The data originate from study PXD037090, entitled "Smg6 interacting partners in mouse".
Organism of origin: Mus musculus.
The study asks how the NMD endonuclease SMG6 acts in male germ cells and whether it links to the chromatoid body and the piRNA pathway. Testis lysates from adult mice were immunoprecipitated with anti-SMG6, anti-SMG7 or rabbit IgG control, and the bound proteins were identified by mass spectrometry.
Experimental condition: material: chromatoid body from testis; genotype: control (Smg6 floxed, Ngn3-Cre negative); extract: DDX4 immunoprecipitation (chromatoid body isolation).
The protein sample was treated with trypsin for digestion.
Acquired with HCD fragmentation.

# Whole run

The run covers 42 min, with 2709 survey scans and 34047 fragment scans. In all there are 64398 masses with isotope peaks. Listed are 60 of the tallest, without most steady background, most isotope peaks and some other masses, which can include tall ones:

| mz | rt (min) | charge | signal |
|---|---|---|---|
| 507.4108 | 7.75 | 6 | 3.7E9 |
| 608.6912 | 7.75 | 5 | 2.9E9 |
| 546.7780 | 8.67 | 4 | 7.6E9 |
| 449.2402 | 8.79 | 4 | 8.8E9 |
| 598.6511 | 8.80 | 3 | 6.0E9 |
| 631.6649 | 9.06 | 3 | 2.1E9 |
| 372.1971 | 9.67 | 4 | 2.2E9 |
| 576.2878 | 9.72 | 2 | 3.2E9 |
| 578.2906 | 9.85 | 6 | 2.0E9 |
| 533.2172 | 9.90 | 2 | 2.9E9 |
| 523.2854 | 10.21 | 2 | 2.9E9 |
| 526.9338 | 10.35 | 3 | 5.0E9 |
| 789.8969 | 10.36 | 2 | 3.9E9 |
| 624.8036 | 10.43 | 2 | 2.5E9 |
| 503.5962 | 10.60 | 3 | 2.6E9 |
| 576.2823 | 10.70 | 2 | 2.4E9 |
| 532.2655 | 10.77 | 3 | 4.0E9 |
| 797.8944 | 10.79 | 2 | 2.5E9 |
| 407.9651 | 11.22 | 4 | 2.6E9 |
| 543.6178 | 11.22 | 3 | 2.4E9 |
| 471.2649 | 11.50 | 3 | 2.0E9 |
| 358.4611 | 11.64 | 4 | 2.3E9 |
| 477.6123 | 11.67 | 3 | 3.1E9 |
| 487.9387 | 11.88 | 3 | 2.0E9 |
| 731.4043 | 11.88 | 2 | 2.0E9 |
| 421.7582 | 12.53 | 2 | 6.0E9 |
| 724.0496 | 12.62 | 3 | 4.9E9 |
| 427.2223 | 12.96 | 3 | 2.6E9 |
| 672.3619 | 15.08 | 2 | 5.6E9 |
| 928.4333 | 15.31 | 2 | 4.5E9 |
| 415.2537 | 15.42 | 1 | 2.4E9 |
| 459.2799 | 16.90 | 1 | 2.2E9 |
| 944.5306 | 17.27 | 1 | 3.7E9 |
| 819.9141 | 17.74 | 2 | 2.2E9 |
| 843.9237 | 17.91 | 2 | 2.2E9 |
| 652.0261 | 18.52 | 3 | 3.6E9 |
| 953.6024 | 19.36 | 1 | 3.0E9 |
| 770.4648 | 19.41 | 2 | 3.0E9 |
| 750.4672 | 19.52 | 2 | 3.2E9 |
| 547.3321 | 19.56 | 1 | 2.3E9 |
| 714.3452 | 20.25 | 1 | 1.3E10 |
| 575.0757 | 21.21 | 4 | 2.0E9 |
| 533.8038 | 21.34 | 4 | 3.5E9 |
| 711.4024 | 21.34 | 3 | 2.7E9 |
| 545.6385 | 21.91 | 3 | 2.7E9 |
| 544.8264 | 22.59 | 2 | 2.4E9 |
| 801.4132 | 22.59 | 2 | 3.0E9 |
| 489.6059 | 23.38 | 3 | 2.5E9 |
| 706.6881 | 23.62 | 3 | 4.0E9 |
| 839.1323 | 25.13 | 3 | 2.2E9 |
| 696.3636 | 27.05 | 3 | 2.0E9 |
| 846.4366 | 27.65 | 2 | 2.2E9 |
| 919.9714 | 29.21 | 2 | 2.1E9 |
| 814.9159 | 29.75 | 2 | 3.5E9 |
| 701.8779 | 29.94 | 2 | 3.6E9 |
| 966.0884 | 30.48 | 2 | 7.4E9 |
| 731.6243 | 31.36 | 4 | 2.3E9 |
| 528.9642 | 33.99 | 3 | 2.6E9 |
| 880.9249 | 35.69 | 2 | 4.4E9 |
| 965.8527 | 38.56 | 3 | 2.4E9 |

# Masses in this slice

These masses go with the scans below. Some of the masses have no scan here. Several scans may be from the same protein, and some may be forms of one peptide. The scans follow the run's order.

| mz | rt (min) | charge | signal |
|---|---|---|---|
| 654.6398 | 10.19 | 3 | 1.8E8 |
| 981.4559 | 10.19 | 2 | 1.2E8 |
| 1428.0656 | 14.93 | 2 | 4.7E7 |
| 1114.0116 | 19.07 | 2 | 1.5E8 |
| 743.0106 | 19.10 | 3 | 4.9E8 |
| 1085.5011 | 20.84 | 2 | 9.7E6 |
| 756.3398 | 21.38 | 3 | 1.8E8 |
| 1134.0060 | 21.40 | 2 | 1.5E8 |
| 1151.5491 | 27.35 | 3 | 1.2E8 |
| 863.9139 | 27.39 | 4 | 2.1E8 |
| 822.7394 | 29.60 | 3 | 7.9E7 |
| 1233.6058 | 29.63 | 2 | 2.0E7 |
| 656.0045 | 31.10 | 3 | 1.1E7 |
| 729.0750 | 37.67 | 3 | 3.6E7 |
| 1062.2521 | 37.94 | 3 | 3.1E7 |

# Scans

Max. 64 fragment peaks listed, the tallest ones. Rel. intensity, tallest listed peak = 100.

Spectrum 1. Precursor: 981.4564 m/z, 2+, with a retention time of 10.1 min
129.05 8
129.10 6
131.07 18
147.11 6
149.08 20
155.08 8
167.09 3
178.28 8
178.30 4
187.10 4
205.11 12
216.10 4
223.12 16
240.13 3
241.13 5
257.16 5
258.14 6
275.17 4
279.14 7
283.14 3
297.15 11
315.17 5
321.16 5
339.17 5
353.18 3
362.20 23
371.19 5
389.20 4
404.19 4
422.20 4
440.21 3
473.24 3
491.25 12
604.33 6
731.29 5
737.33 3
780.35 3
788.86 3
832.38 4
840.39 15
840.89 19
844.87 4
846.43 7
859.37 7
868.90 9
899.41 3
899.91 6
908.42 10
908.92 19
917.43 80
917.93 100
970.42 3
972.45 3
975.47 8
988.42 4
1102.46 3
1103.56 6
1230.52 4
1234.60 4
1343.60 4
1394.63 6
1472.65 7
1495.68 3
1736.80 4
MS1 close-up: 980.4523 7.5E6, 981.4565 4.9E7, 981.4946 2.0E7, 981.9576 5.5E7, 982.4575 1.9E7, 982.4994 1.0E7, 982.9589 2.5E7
Sequences that fit:
1. GAPGPSTC[Carbamidomethyl]MKENQLESQK: confident, 99%
From: A-kinase anchor protein 4 (Akap4, Q60662)
Fragment annotation: 147.11 = y1, 275.17 = y2, 362.20 = y3, 491.25 = y4, 604.33 = y5, 846.43 = y7, 975.47 = y8, 1234.60 = y10, 1394.63 = y11, 1495.68 = y12, 840.39 = y14 2+, 1736.80 = y15, 868.90 = y15 2+, 917.43 = y16 2+, 283.14 = b4, 1230.52 = b12, 129.10 = y1-H2O, 257.16 = y2-H2O, 258.14 = y2-NH3, 473.24 = y4-H2O, 908.92 = y16-NH3 2+, 970.42 = b10-NH3, 972.45 = parent-H2O 2+, 155.08 = PG internal, 216.10 = SQ internal, 339.17 = PGPS internal, 353.18 = QLE-H2O internal, 371.19 = QLE internal, 440.21 = PGPST internal, 840.89 = y14 2+ isotope, 917.93 = y16 2+ isotope

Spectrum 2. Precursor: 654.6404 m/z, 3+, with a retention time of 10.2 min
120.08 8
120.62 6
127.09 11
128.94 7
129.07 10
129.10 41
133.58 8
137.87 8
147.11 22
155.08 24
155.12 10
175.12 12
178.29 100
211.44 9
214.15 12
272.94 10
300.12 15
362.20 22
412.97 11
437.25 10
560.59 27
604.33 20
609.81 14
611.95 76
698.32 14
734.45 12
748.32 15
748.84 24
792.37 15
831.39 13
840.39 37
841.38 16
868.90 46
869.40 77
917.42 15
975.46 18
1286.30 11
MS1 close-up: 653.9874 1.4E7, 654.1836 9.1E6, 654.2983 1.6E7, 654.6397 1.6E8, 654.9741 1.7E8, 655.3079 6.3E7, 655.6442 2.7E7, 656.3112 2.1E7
Same neutral mass as scan 1, at another charge and at about the same time. Recurring here: scan 1's y1, y3, y5, y14 2+, y15 2+ and y16 2+.
Sequences that fit:
1. GAPGPSTC[Carbamidomethyl]MKENQLESQK: fairly confident, 90%
From: A-kinase anchor protein 4 (Akap4, Q60662)
Fragment annotation: 147.11 = y1, 362.20 = y3, 604.33 = y5, 840.39 = y14 2+, 868.90 = y15 2+, 917.42 = y16 2+, 611.95 = y16 3+, 129.07 = b2, 129.10 = y1-H2O, 869.40 = y15 2+ isotope

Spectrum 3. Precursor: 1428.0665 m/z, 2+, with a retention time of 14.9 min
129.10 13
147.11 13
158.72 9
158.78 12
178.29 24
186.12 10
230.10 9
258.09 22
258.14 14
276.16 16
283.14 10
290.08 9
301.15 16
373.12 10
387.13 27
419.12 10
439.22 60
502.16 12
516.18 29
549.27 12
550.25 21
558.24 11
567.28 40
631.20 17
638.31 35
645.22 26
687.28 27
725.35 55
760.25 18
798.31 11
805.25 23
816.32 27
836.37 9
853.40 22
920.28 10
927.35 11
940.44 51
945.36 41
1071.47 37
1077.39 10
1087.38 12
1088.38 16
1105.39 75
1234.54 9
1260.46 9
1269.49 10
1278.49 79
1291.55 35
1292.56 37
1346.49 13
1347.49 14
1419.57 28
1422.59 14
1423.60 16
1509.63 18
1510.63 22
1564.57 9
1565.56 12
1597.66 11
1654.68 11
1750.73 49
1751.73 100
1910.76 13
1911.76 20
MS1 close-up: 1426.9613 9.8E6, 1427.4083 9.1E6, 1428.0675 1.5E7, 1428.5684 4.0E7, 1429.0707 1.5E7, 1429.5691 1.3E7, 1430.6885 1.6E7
Sequences that fit:
1. GKDPC[Carbamidomethyl]EEEC[Carbamidomethyl]PGSSMGYMSQSAQYEK: confident, 99%
From: A-kinase anchor protein 4 (Akap4, Q60662)
Fragment annotation: 147.11 = y1, 276.16 = y2, 439.22 = y3, 567.28 = y4, 638.31 = y5, 725.35 = y6, 853.40 = y7, 940.44 = y8, 1071.47 = y9, 1234.54 = y10, 1291.55 = y11, 1422.59 = y12, 1509.63 = y13, 1750.73 = y16, 1910.76 = y17, 186.12 = b2, 301.15 = b3, 558.24 = b5, 687.28 = b6, 816.32 = b7, 945.36 = b8, 1105.39 = b9, 1346.49 = b12, 1564.57 = b14, 129.10 = y1-H2O, 258.14 = y2-H2O, 549.27 = y4-H2O, 550.25 = y4-NH3, 1269.49 = y22-NH3 2+, 283.14 = b3-H2O, 798.31 = b7-H2O, 927.35 = b8-H2O, 1087.38 = b9-H2O, 1077.39 = a9, 230.10 = PC[Carbamidomethyl]-CO internal, 258.09 = PC[Carbamidomethyl] internal, 290.08 = C[Carbamidomethyl]E internal, 373.12 = DPC[Carbamidomethyl] internal, 387.13 = PC[Carbamidomethyl]E internal, 419.12 = C[Carbamidomethyl]EE internal, 502.16 = DPC[Carbamidomethyl]E internal, 516.18 = PC[Carbamidomethyl]EE internal, 645.22 = PC[Carbamidomethyl]EEE internal, 805.25 = PC[Carbamidomethyl]EEEC[Carbamidomethyl] internal, 1088.38 = b9-H2O isotope, 1292.56 = y11 isotope, 1347.49 = b12 isotope, 1423.60 = y12 isotope, 1510.63 = y13 isotope, 1565.56 = b14 isotope, 1751.73 = y16 isotope, 1911.76 = y17 isotope

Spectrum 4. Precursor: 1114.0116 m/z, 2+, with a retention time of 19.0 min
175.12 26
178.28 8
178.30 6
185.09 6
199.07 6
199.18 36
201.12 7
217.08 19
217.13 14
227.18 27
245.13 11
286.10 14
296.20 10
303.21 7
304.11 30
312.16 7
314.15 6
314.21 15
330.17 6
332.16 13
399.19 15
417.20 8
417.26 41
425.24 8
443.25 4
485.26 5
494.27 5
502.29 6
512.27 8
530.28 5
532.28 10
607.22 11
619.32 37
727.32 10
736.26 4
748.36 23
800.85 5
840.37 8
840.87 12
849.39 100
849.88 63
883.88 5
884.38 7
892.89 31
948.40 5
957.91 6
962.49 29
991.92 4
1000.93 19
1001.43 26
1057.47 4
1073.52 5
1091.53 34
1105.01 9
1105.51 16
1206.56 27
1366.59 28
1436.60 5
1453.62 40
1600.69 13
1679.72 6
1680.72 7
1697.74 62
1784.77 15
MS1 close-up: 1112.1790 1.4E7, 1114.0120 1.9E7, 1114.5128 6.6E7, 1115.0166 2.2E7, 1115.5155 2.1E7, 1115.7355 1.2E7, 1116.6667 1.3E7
Sequences that fit:
1. LLSESPFSC[Carbamidomethyl]DELTESDNKR: confident, 99%
From: A-kinase anchor protein 4 (Akap4, Q60662)
Fragment annotation: 175.12 = y1, 303.21 = y2, 417.26 = y3, 532.28 = y4, 619.32 = y5, 748.36 = y6, 962.49 = y8, 1091.53 = y9, 1206.56 = y10, 1366.59 = y11, 1453.62 = y12, 727.32 = y12 2+, 1600.69 = y13, 800.85 = y13 2+, 1697.74 = y14, 1784.77 = y15, 892.89 = y15 2+, 1000.93 = y17 2+, 1057.47 = y18 2+, 227.18 = b2, 314.21 = b3, 443.25 = b4, 530.28 = b5, 1073.52 = y9-H2O, 1436.60 = y12-NH3, 1679.72 = y14-H2O, 1680.72 = y14-NH3, 840.37 = y14-H2O 2+, 883.88 = y15-H2O 2+, 884.38 = y15-NH3 2+, 948.40 = y16-H2O 2+, 991.92 = y17-H2O 2+, 296.20 = b3-H2O, 425.24 = b4-H2O, 512.27 = b5-H2O, 199.18 = a2, 502.29 = a5, 1105.01 = parent-H2O 2+, 185.09 = SP internal, 199.07 = SE-H2O internal, 201.12 = LS internal, 217.08 = SE internal, 217.13 = PF-CO internal, 245.13 = PF internal, 286.10 = SES-H2O internal, 304.11 = SES internal, 312.16 = LSE-H2O internal, 314.15 = SPF-H2O internal, 330.17 = LSE internal, 332.16 = SPF internal, 417.20 = LSES internal, 607.22 = PFSC[Carbamidomethyl]D internal, 736.26 = PFSC[Carbamidomethyl]DE internal, 840.87 = y14-H2O 2+ isotope, 1001.43 = y17 2+ isotope, 1105.51 = parent-H2O 2+ isotope

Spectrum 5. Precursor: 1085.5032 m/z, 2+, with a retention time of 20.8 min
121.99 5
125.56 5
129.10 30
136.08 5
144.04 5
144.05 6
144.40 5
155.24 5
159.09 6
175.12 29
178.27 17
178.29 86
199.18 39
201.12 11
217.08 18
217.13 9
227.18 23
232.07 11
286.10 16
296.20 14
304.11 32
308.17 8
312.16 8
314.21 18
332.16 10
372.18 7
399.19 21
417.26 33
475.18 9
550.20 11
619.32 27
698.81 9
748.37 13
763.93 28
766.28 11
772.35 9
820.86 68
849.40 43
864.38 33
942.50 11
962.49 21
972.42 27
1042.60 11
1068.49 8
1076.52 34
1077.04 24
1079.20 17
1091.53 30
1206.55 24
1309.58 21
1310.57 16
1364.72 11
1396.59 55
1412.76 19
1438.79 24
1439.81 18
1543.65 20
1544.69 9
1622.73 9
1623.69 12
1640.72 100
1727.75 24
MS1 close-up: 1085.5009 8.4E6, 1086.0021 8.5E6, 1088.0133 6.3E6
Against scan 4, this peptide measures about 57.02 Da lighter. Shared peaks include scan 4's b3, y1, y3, y5, y6, y8, y9 and y10. Shifted by that mass, divided by the ion's charge: that scan's y11 to 1309.58, y12 to 1396.59, y12 2+ to 698.81, y13 to 1543.65, y13 2+ to 772.35.
Sequences that fit:
1. LLSESPFSCDELTESDNKR: confident, 99%
From: A-kinase anchor protein 4 (Akap4, Q60662)
Fragment annotation: 175.12 = y1, 417.26 = y3, 619.32 = y5, 748.37 = y6, 849.40 = y7, 962.49 = y8, 1091.53 = y9, 1206.55 = y10, 1309.58 = y11, 1396.59 = y12, 698.81 = y12 2+, 1543.65 = y13, 772.35 = y13 2+, 1640.72 = y14, 820.86 = y14 2+, 1727.75 = y15, 864.38 = y15 2+, 972.42 = y17 2+, 227.18 = b2, 314.21 = b3, 1622.73 = y14-H2O, 1623.69 = y14-NH3, 296.20 = b3-H2O, 199.18 = a2, 201.12 = LS internal, 217.08 = SE internal, 286.10 = SES-H2O internal, 304.11 = SES internal, 332.16 = SPF internal, 550.20 = PFSCD internal

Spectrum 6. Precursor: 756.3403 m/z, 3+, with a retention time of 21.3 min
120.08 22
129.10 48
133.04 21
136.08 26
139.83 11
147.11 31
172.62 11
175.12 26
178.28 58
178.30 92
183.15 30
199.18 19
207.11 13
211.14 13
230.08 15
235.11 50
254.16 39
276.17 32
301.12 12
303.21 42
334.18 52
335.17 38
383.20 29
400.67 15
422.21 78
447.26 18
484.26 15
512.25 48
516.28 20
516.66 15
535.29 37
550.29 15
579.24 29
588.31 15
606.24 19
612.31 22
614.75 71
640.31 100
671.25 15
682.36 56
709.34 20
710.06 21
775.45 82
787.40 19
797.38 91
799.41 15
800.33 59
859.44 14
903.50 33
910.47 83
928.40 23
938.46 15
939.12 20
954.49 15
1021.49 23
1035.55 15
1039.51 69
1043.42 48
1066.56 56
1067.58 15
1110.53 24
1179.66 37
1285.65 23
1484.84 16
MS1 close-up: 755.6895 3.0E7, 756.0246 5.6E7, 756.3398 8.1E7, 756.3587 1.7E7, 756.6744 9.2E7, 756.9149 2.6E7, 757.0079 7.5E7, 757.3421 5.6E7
Sequences that fit:
1. RPEEQC[Carbamidomethyl]QDNAELDFISGMK: confident, 99%
From: A-kinase anchor protein 4 (Akap4, Q60662)
Fragment annotation: 147.11 = y1, 335.17 = y3, 422.21 = y4, 535.29 = y5, 682.36 = y6, 797.38 = y7, 910.47 = y8, 1039.51 = y9, 254.16 = b2, 383.20 = b3, 512.25 = b4, 640.31 = b5, 800.33 = b6, 400.67 = b6 2+, 928.40 = b7, 1043.42 = b8, 579.24 = b9 2+, 614.75 = b10 2+, 129.10 = y1-H2O, 606.24 = b10-NH3 2+, 612.31 = a5, 230.08 = DN internal, 301.12 = DNA internal, 120.08 = immonium F, 133.04 = immonium C(cam)
Probably mixed in: YAVLYQPLFDKR [z=2] - 175.12 = y1, 235.11 = b2, 303.21 = y2, 334.18 = b3, 447.26 = b4, 775.45 = y6, 903.50 = y7, 1066.56 = y8

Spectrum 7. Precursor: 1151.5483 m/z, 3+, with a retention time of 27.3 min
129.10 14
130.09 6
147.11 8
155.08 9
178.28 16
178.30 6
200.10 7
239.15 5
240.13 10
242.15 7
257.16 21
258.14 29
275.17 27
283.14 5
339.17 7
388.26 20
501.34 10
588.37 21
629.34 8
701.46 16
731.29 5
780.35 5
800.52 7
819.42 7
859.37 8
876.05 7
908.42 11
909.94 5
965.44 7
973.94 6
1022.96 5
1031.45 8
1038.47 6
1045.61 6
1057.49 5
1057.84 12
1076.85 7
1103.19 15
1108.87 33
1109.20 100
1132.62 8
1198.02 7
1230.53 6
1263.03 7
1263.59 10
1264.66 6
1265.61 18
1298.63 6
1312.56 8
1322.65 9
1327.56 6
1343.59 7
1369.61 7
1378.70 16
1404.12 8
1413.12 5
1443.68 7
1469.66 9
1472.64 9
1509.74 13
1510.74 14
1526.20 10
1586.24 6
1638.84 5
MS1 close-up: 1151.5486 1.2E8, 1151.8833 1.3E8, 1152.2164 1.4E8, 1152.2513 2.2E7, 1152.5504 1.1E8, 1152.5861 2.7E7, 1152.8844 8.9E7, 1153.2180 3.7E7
Relative to scan 1, this peptide measures about 1490.72 Da heavier. The peaks in common include scan 1's b4, b12, y1 and y2.
Sequences that fit:
1. GAPGPSTC[Carbamidomethyl]MKENQLESQKMDMSNMVLSLIQK: fairly confident, 90%
From: A-kinase anchor protein 4 (Akap4, Q60662)
Fragment annotation: 147.11 = y1, 275.17 = y2, 388.26 = y3, 501.34 = y4, 588.37 = y5, 701.46 = y6, 800.52 = y7, 1045.61 = y9, 1378.70 = y12, 1509.74 = y13, 819.42 = y14 2+, 1108.87 = y29 3+, 283.14 = b4, 1230.53 = b12, 129.10 = y1-H2O, 130.09 = y1-NH3, 257.16 = y2-H2O, 258.14 = y2-NH3, 339.17 = PGPS internal, 1109.20 = y29 3+ isotope, 1510.74 = y13 isotope

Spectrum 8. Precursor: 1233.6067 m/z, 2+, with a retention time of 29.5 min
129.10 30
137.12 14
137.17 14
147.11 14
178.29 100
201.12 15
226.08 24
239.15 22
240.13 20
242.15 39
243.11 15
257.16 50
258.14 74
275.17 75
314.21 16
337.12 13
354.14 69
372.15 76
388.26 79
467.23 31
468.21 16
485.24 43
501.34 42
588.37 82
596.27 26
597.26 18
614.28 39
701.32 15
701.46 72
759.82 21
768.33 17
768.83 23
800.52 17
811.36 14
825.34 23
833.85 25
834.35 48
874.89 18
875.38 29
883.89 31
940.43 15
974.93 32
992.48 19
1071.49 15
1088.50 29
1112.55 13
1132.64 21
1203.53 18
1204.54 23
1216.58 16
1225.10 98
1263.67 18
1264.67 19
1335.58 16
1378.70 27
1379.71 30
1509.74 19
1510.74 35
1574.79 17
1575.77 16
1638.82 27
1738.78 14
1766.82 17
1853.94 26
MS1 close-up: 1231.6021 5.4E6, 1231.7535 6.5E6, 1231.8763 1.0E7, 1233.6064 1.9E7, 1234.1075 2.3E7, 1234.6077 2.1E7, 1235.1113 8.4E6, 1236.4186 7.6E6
Relative to scan 7, this peptide measures about 986.42 Da lighter. Recurring here: scan 7's y2, y3, y4, y5, y6, y7, y12 and y13.
Sequences that fit:
1. ENQLESQKMDMSNMVLSLIQK: confident, 99%
From: A-kinase anchor protein 4 (Akap4, Q60662)
Fragment annotation: 147.11 = y1, 275.17 = y2, 388.26 = y3, 501.34 = y4, 588.37 = y5, 701.46 = y6, 800.52 = y7, 1132.64 = y10, 1263.67 = y11, 1378.70 = y12, 1509.74 = y13, 372.15 = b3, 485.24 = b4, 614.28 = b5, 701.32 = b6, 1088.50 = b9, 1203.53 = b10, 768.33 = b13 2+, 833.85 = b14 2+, 129.10 = y1-H2O, 257.16 = y2-H2O, 258.14 = y2-NH3, 226.08 = b2-H2O, 354.14 = b3-H2O, 467.23 = b4-H2O, 468.21 = b4-NH3, 596.27 = b5-H2O, 811.36 = b7-H2O, 825.34 = b14-NH3 2+, 974.93 = b17-NH3 2+, 1225.10 = parent-NH3 2+, 201.12 = LS internal, 242.15 = QL internal, 243.11 = NQ internal, 314.21 = LSL internal, 768.83 = b13 2+ isotope, 834.35 = b14 2+ isotope, 1204.54 = b10 isotope, 1264.67 = y11 isotope, 1379.71 = y12 isotope

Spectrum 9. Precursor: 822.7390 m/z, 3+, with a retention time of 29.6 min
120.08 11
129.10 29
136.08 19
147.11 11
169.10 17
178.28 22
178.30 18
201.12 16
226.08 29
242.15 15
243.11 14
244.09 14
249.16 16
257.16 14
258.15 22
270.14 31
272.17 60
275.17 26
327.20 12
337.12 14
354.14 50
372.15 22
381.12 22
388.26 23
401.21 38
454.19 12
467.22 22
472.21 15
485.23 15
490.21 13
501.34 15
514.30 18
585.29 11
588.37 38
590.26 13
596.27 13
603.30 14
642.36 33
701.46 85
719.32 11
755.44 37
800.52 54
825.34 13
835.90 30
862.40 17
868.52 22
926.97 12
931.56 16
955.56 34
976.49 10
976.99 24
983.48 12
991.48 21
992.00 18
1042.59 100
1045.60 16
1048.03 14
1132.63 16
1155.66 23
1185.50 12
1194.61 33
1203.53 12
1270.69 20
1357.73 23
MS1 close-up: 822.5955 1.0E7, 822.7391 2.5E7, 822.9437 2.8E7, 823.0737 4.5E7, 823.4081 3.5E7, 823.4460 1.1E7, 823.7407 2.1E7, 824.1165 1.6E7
The same neutral mass as scan 8, in a different charge state and at about the same time. Shared peaks include that scan's y1, y2, y3, y4, y5, y6, y7 and y10.
Sequences that fit:
1. ENQLESQKMDMSNMVLSLIQK: confident, 99%
From: A-kinase anchor protein 4 (Akap4, Q60662)
Fragment annotation: 147.11 = y1, 275.17 = y2, 388.26 = y3, 501.34 = y4, 588.37 = y5, 701.46 = y6, 800.52 = y7, 931.56 = y8, 1045.60 = y9, 1132.63 = y10, 926.97 = y16 2+, 991.48 = y17 2+, 1048.03 = y18 2+, 244.09 = b2, 372.15 = b3, 485.23 = b4, 1203.53 = b10, 129.10 = y1-H2O, 257.16 = y2-H2O, 258.15 = y2-NH3, 514.30 = y9-H2O 2+, 226.08 = b2-H2O, 354.14 = b3-H2O, 467.22 = b4-H2O, 596.27 = b5-H2O, 1185.50 = b10-H2O, 825.34 = b14-NH3 2+

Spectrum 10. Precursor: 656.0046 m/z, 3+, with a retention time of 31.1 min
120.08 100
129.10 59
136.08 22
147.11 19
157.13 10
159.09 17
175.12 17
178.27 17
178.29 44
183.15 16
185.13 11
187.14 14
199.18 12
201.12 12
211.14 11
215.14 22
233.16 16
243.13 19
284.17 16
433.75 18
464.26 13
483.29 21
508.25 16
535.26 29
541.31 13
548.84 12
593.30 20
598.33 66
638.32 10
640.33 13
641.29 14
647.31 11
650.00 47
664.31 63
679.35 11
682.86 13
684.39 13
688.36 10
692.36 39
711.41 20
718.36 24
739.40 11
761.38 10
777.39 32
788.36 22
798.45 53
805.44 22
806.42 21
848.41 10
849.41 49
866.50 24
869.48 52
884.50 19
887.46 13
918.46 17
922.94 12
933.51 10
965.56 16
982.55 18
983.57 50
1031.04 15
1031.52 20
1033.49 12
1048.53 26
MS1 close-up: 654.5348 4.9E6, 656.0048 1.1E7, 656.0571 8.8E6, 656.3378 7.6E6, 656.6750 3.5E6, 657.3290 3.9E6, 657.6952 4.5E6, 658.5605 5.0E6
Sequences that fit:
1. QMNRQFIDQLVESVMK: fairly confident, 90%
From: A-kinase anchor protein 4 (Akap4, Q60662)
Fragment annotation: 147.11 = y1, 464.26 = y4, 593.30 = y5, 692.36 = y6, 933.51 = y8, 1048.53 = y9, 918.46 = b7, 1033.49 = b8, 129.10 = y1-H2O, 641.29 = b5-NH3, 788.36 = b6-NH3, 508.25 = b8-H2O 2+, 650.00 = parent-H2O 3+, 120.08 = immonium F

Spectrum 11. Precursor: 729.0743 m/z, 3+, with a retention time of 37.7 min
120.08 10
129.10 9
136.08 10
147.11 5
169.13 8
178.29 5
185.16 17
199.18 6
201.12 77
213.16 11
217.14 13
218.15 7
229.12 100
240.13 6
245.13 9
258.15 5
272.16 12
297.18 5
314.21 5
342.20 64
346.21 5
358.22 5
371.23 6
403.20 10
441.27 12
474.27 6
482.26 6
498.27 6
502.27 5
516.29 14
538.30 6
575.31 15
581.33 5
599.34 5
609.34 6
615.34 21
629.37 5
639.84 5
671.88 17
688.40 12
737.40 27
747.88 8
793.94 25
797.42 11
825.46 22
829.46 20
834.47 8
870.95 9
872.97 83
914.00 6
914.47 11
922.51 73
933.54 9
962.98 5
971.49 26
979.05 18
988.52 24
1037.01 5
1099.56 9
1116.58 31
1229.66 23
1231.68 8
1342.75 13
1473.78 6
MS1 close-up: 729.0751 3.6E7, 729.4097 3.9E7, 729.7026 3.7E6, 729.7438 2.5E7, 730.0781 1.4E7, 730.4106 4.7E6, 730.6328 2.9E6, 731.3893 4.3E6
Sequences that fit:
1. DLIVSALMLIQYHLTQQAK: confident, 99%
From: A-kinase anchor protein 4 (Akap4, Q60662)
Fragment annotation: 147.11 = y1, 218.15 = y2, 346.21 = y3, 474.27 = y4, 575.31 = y5, 688.40 = y6, 825.46 = y7, 988.52 = y8, 1116.58 = y9, 1229.66 = y10, 1342.75 = y11, 671.88 = y11 2+, 1473.78 = y12, 737.40 = y12 2+, 793.94 = y13 2+, 829.46 = y14 2+, 872.97 = y15 2+, 922.51 = y16 2+, 615.34 = y16 3+, 979.05 = y17 2+, 229.12 = b2, 342.20 = b3, 441.27 = b4, 599.34 = b6, 129.10 = y1-H2O, 971.49 = y8-NH3, 1099.56 = y9-NH3, 914.00 = y16-NH3 2+, 581.33 = b6-H2O, 201.12 = a2, 314.21 = a3, 185.16 = IV-CO internal, 213.16 = IV internal, 217.14 = LM-CO internal, 240.13 = VSA-H2O internal, 245.13 = LM internal, 258.15 = VSA internal, 272.16 = SAL internal, 358.22 = LML internal, 371.23 = IVSA internal, 403.20 = SALM internal, 136.08 = immonium Y

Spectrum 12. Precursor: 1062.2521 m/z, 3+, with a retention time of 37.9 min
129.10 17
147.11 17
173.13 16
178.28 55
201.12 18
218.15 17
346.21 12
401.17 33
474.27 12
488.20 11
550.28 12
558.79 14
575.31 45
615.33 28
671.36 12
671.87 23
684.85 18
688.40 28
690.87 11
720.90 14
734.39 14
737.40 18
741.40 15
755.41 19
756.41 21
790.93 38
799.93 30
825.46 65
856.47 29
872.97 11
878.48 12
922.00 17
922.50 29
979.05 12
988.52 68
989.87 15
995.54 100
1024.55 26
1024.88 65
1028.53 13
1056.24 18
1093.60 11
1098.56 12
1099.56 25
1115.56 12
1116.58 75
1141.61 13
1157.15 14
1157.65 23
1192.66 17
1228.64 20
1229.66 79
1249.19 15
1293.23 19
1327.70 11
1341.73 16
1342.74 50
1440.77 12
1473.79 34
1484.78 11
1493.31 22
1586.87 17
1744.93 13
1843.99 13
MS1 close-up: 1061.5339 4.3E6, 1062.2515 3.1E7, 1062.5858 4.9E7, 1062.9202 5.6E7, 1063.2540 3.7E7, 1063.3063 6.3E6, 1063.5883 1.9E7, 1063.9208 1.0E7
Against scan 11, this peptide measures about 999.53 Da heavier. The peaks in common include scan 11's y10, y11, y11 2+, y12, y12 2+, y15 2+, y16 2+ and y17 2+. Shifted by that mass: that scan's b2 to 1228.64 (b12 here), b3 to 1341.73 (b13 here), b4 to 1440.77 (b14 here).
Sequences that fit:
1. ISPSTDSLAKDLIVSALMLIQYHLTQQAK: confident, 99%
From: A-kinase anchor protein 4 (Akap4, Q60662)
Fragment annotation: 147.11 = y1, 218.15 = y2, 346.21 = y3, 474.27 = y4, 575.31 = y5, 688.40 = y6, 825.46 = y7, 988.52 = y8, 1116.58 = y9, 558.79 = y9 2+, 1229.66 = y10, 615.33 = y10 2+, 1342.74 = y11, 671.87 = y11 2+, 1473.79 = y12, 737.40 = y12 2+, 1586.87 = y13, 1744.93 = y15, 872.97 = y15 2+, 1843.99 = y16, 922.50 = y16 2+, 979.05 = y17 2+, 1157.15 = y20 2+, 1192.66 = y21 2+, 995.54 = y27 3+, 1024.55 = y28 3+, 201.12 = b2, 1115.56 = b11, 1228.64 = b12, 1341.73 = b13, 671.36 = b13 2+, 1440.77 = b14, 720.90 = b14 2+, 799.93 = b16 2+, 856.47 = b17 2+, 922.00 = b18 2+, 1249.19 = b23 2+, 129.10 = y1-H2O, 1098.56 = y9-H2O, 1099.56 = y9-NH3, 550.28 = y9-NH3 2+, 755.41 = b15-H2O 2+, 790.93 = b16-H2O 2+, 173.13 = a2, 1056.24 = parent-H2O 3+, 401.17 = PSTD internal, 488.20 = PSTDS internal, 1024.88 = y28 3+ isotope, 1157.65 = y20 2+ isotope

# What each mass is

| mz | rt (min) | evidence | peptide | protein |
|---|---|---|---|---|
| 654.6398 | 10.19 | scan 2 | GAPGPSTC[Carbamidomethyl]MKENQLESQK | Akap4 |
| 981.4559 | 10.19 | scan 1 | GAPGPSTC[Carbamidomethyl]MKENQLESQK | Akap4 |
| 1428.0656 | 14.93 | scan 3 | GKDPC[Carbamidomethyl]EEEC[Carbamidomethyl]PGSSMGYMSQSAQYEK | Akap4 |
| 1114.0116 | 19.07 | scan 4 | LLSESPFSC[Carbamidomethyl]DELTESDNKR | Akap4 |
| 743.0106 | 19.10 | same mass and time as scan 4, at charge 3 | LLSESPFSC[Carbamidomethyl]DELTESDNKR | Akap4 |
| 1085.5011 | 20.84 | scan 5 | LLSESPFSCDELTESDNKR | Akap4 |
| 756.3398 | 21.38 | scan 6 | RPEEQC[Carbamidomethyl]QDNAELDFISGMK | Akap4 |
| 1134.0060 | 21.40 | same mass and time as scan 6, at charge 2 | RPEEQC[Carbamidomethyl]QDNAELDFISGMK | Akap4 |
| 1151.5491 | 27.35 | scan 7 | GAPGPSTC[Carbamidomethyl]MKENQLESQKMDMSNMVLSLIQK | Akap4 |
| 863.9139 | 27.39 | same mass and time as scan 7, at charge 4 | GAPGPSTC[Carbamidomethyl]MKENQLESQKMDMSNMVLSLIQK | Akap4 |
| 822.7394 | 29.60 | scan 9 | ENQLESQKMDMSNMVLSLIQK | Akap4 |
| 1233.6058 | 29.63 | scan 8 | ENQLESQKMDMSNMVLSLIQK | Akap4 |
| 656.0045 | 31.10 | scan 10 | QMNRQFIDQLVESVMK | Akap4 |
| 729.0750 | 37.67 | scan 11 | DLIVSALMLIQYHLTQQAK | Akap4 |
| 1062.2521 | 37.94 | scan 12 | ISPSTDSLAKDLIVSALMLIQYHLTQQAK | Akap4 |

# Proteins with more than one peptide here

- Scans 1, 2, 3, 4, 5, 6, 7, 8, 9, 10, 11 and 12: 9 peptides of A-kinase anchor protein 4 (Akap4, Q60662). These scans cover residues 535-588, 607-656 and 671-705 of its 849 residues.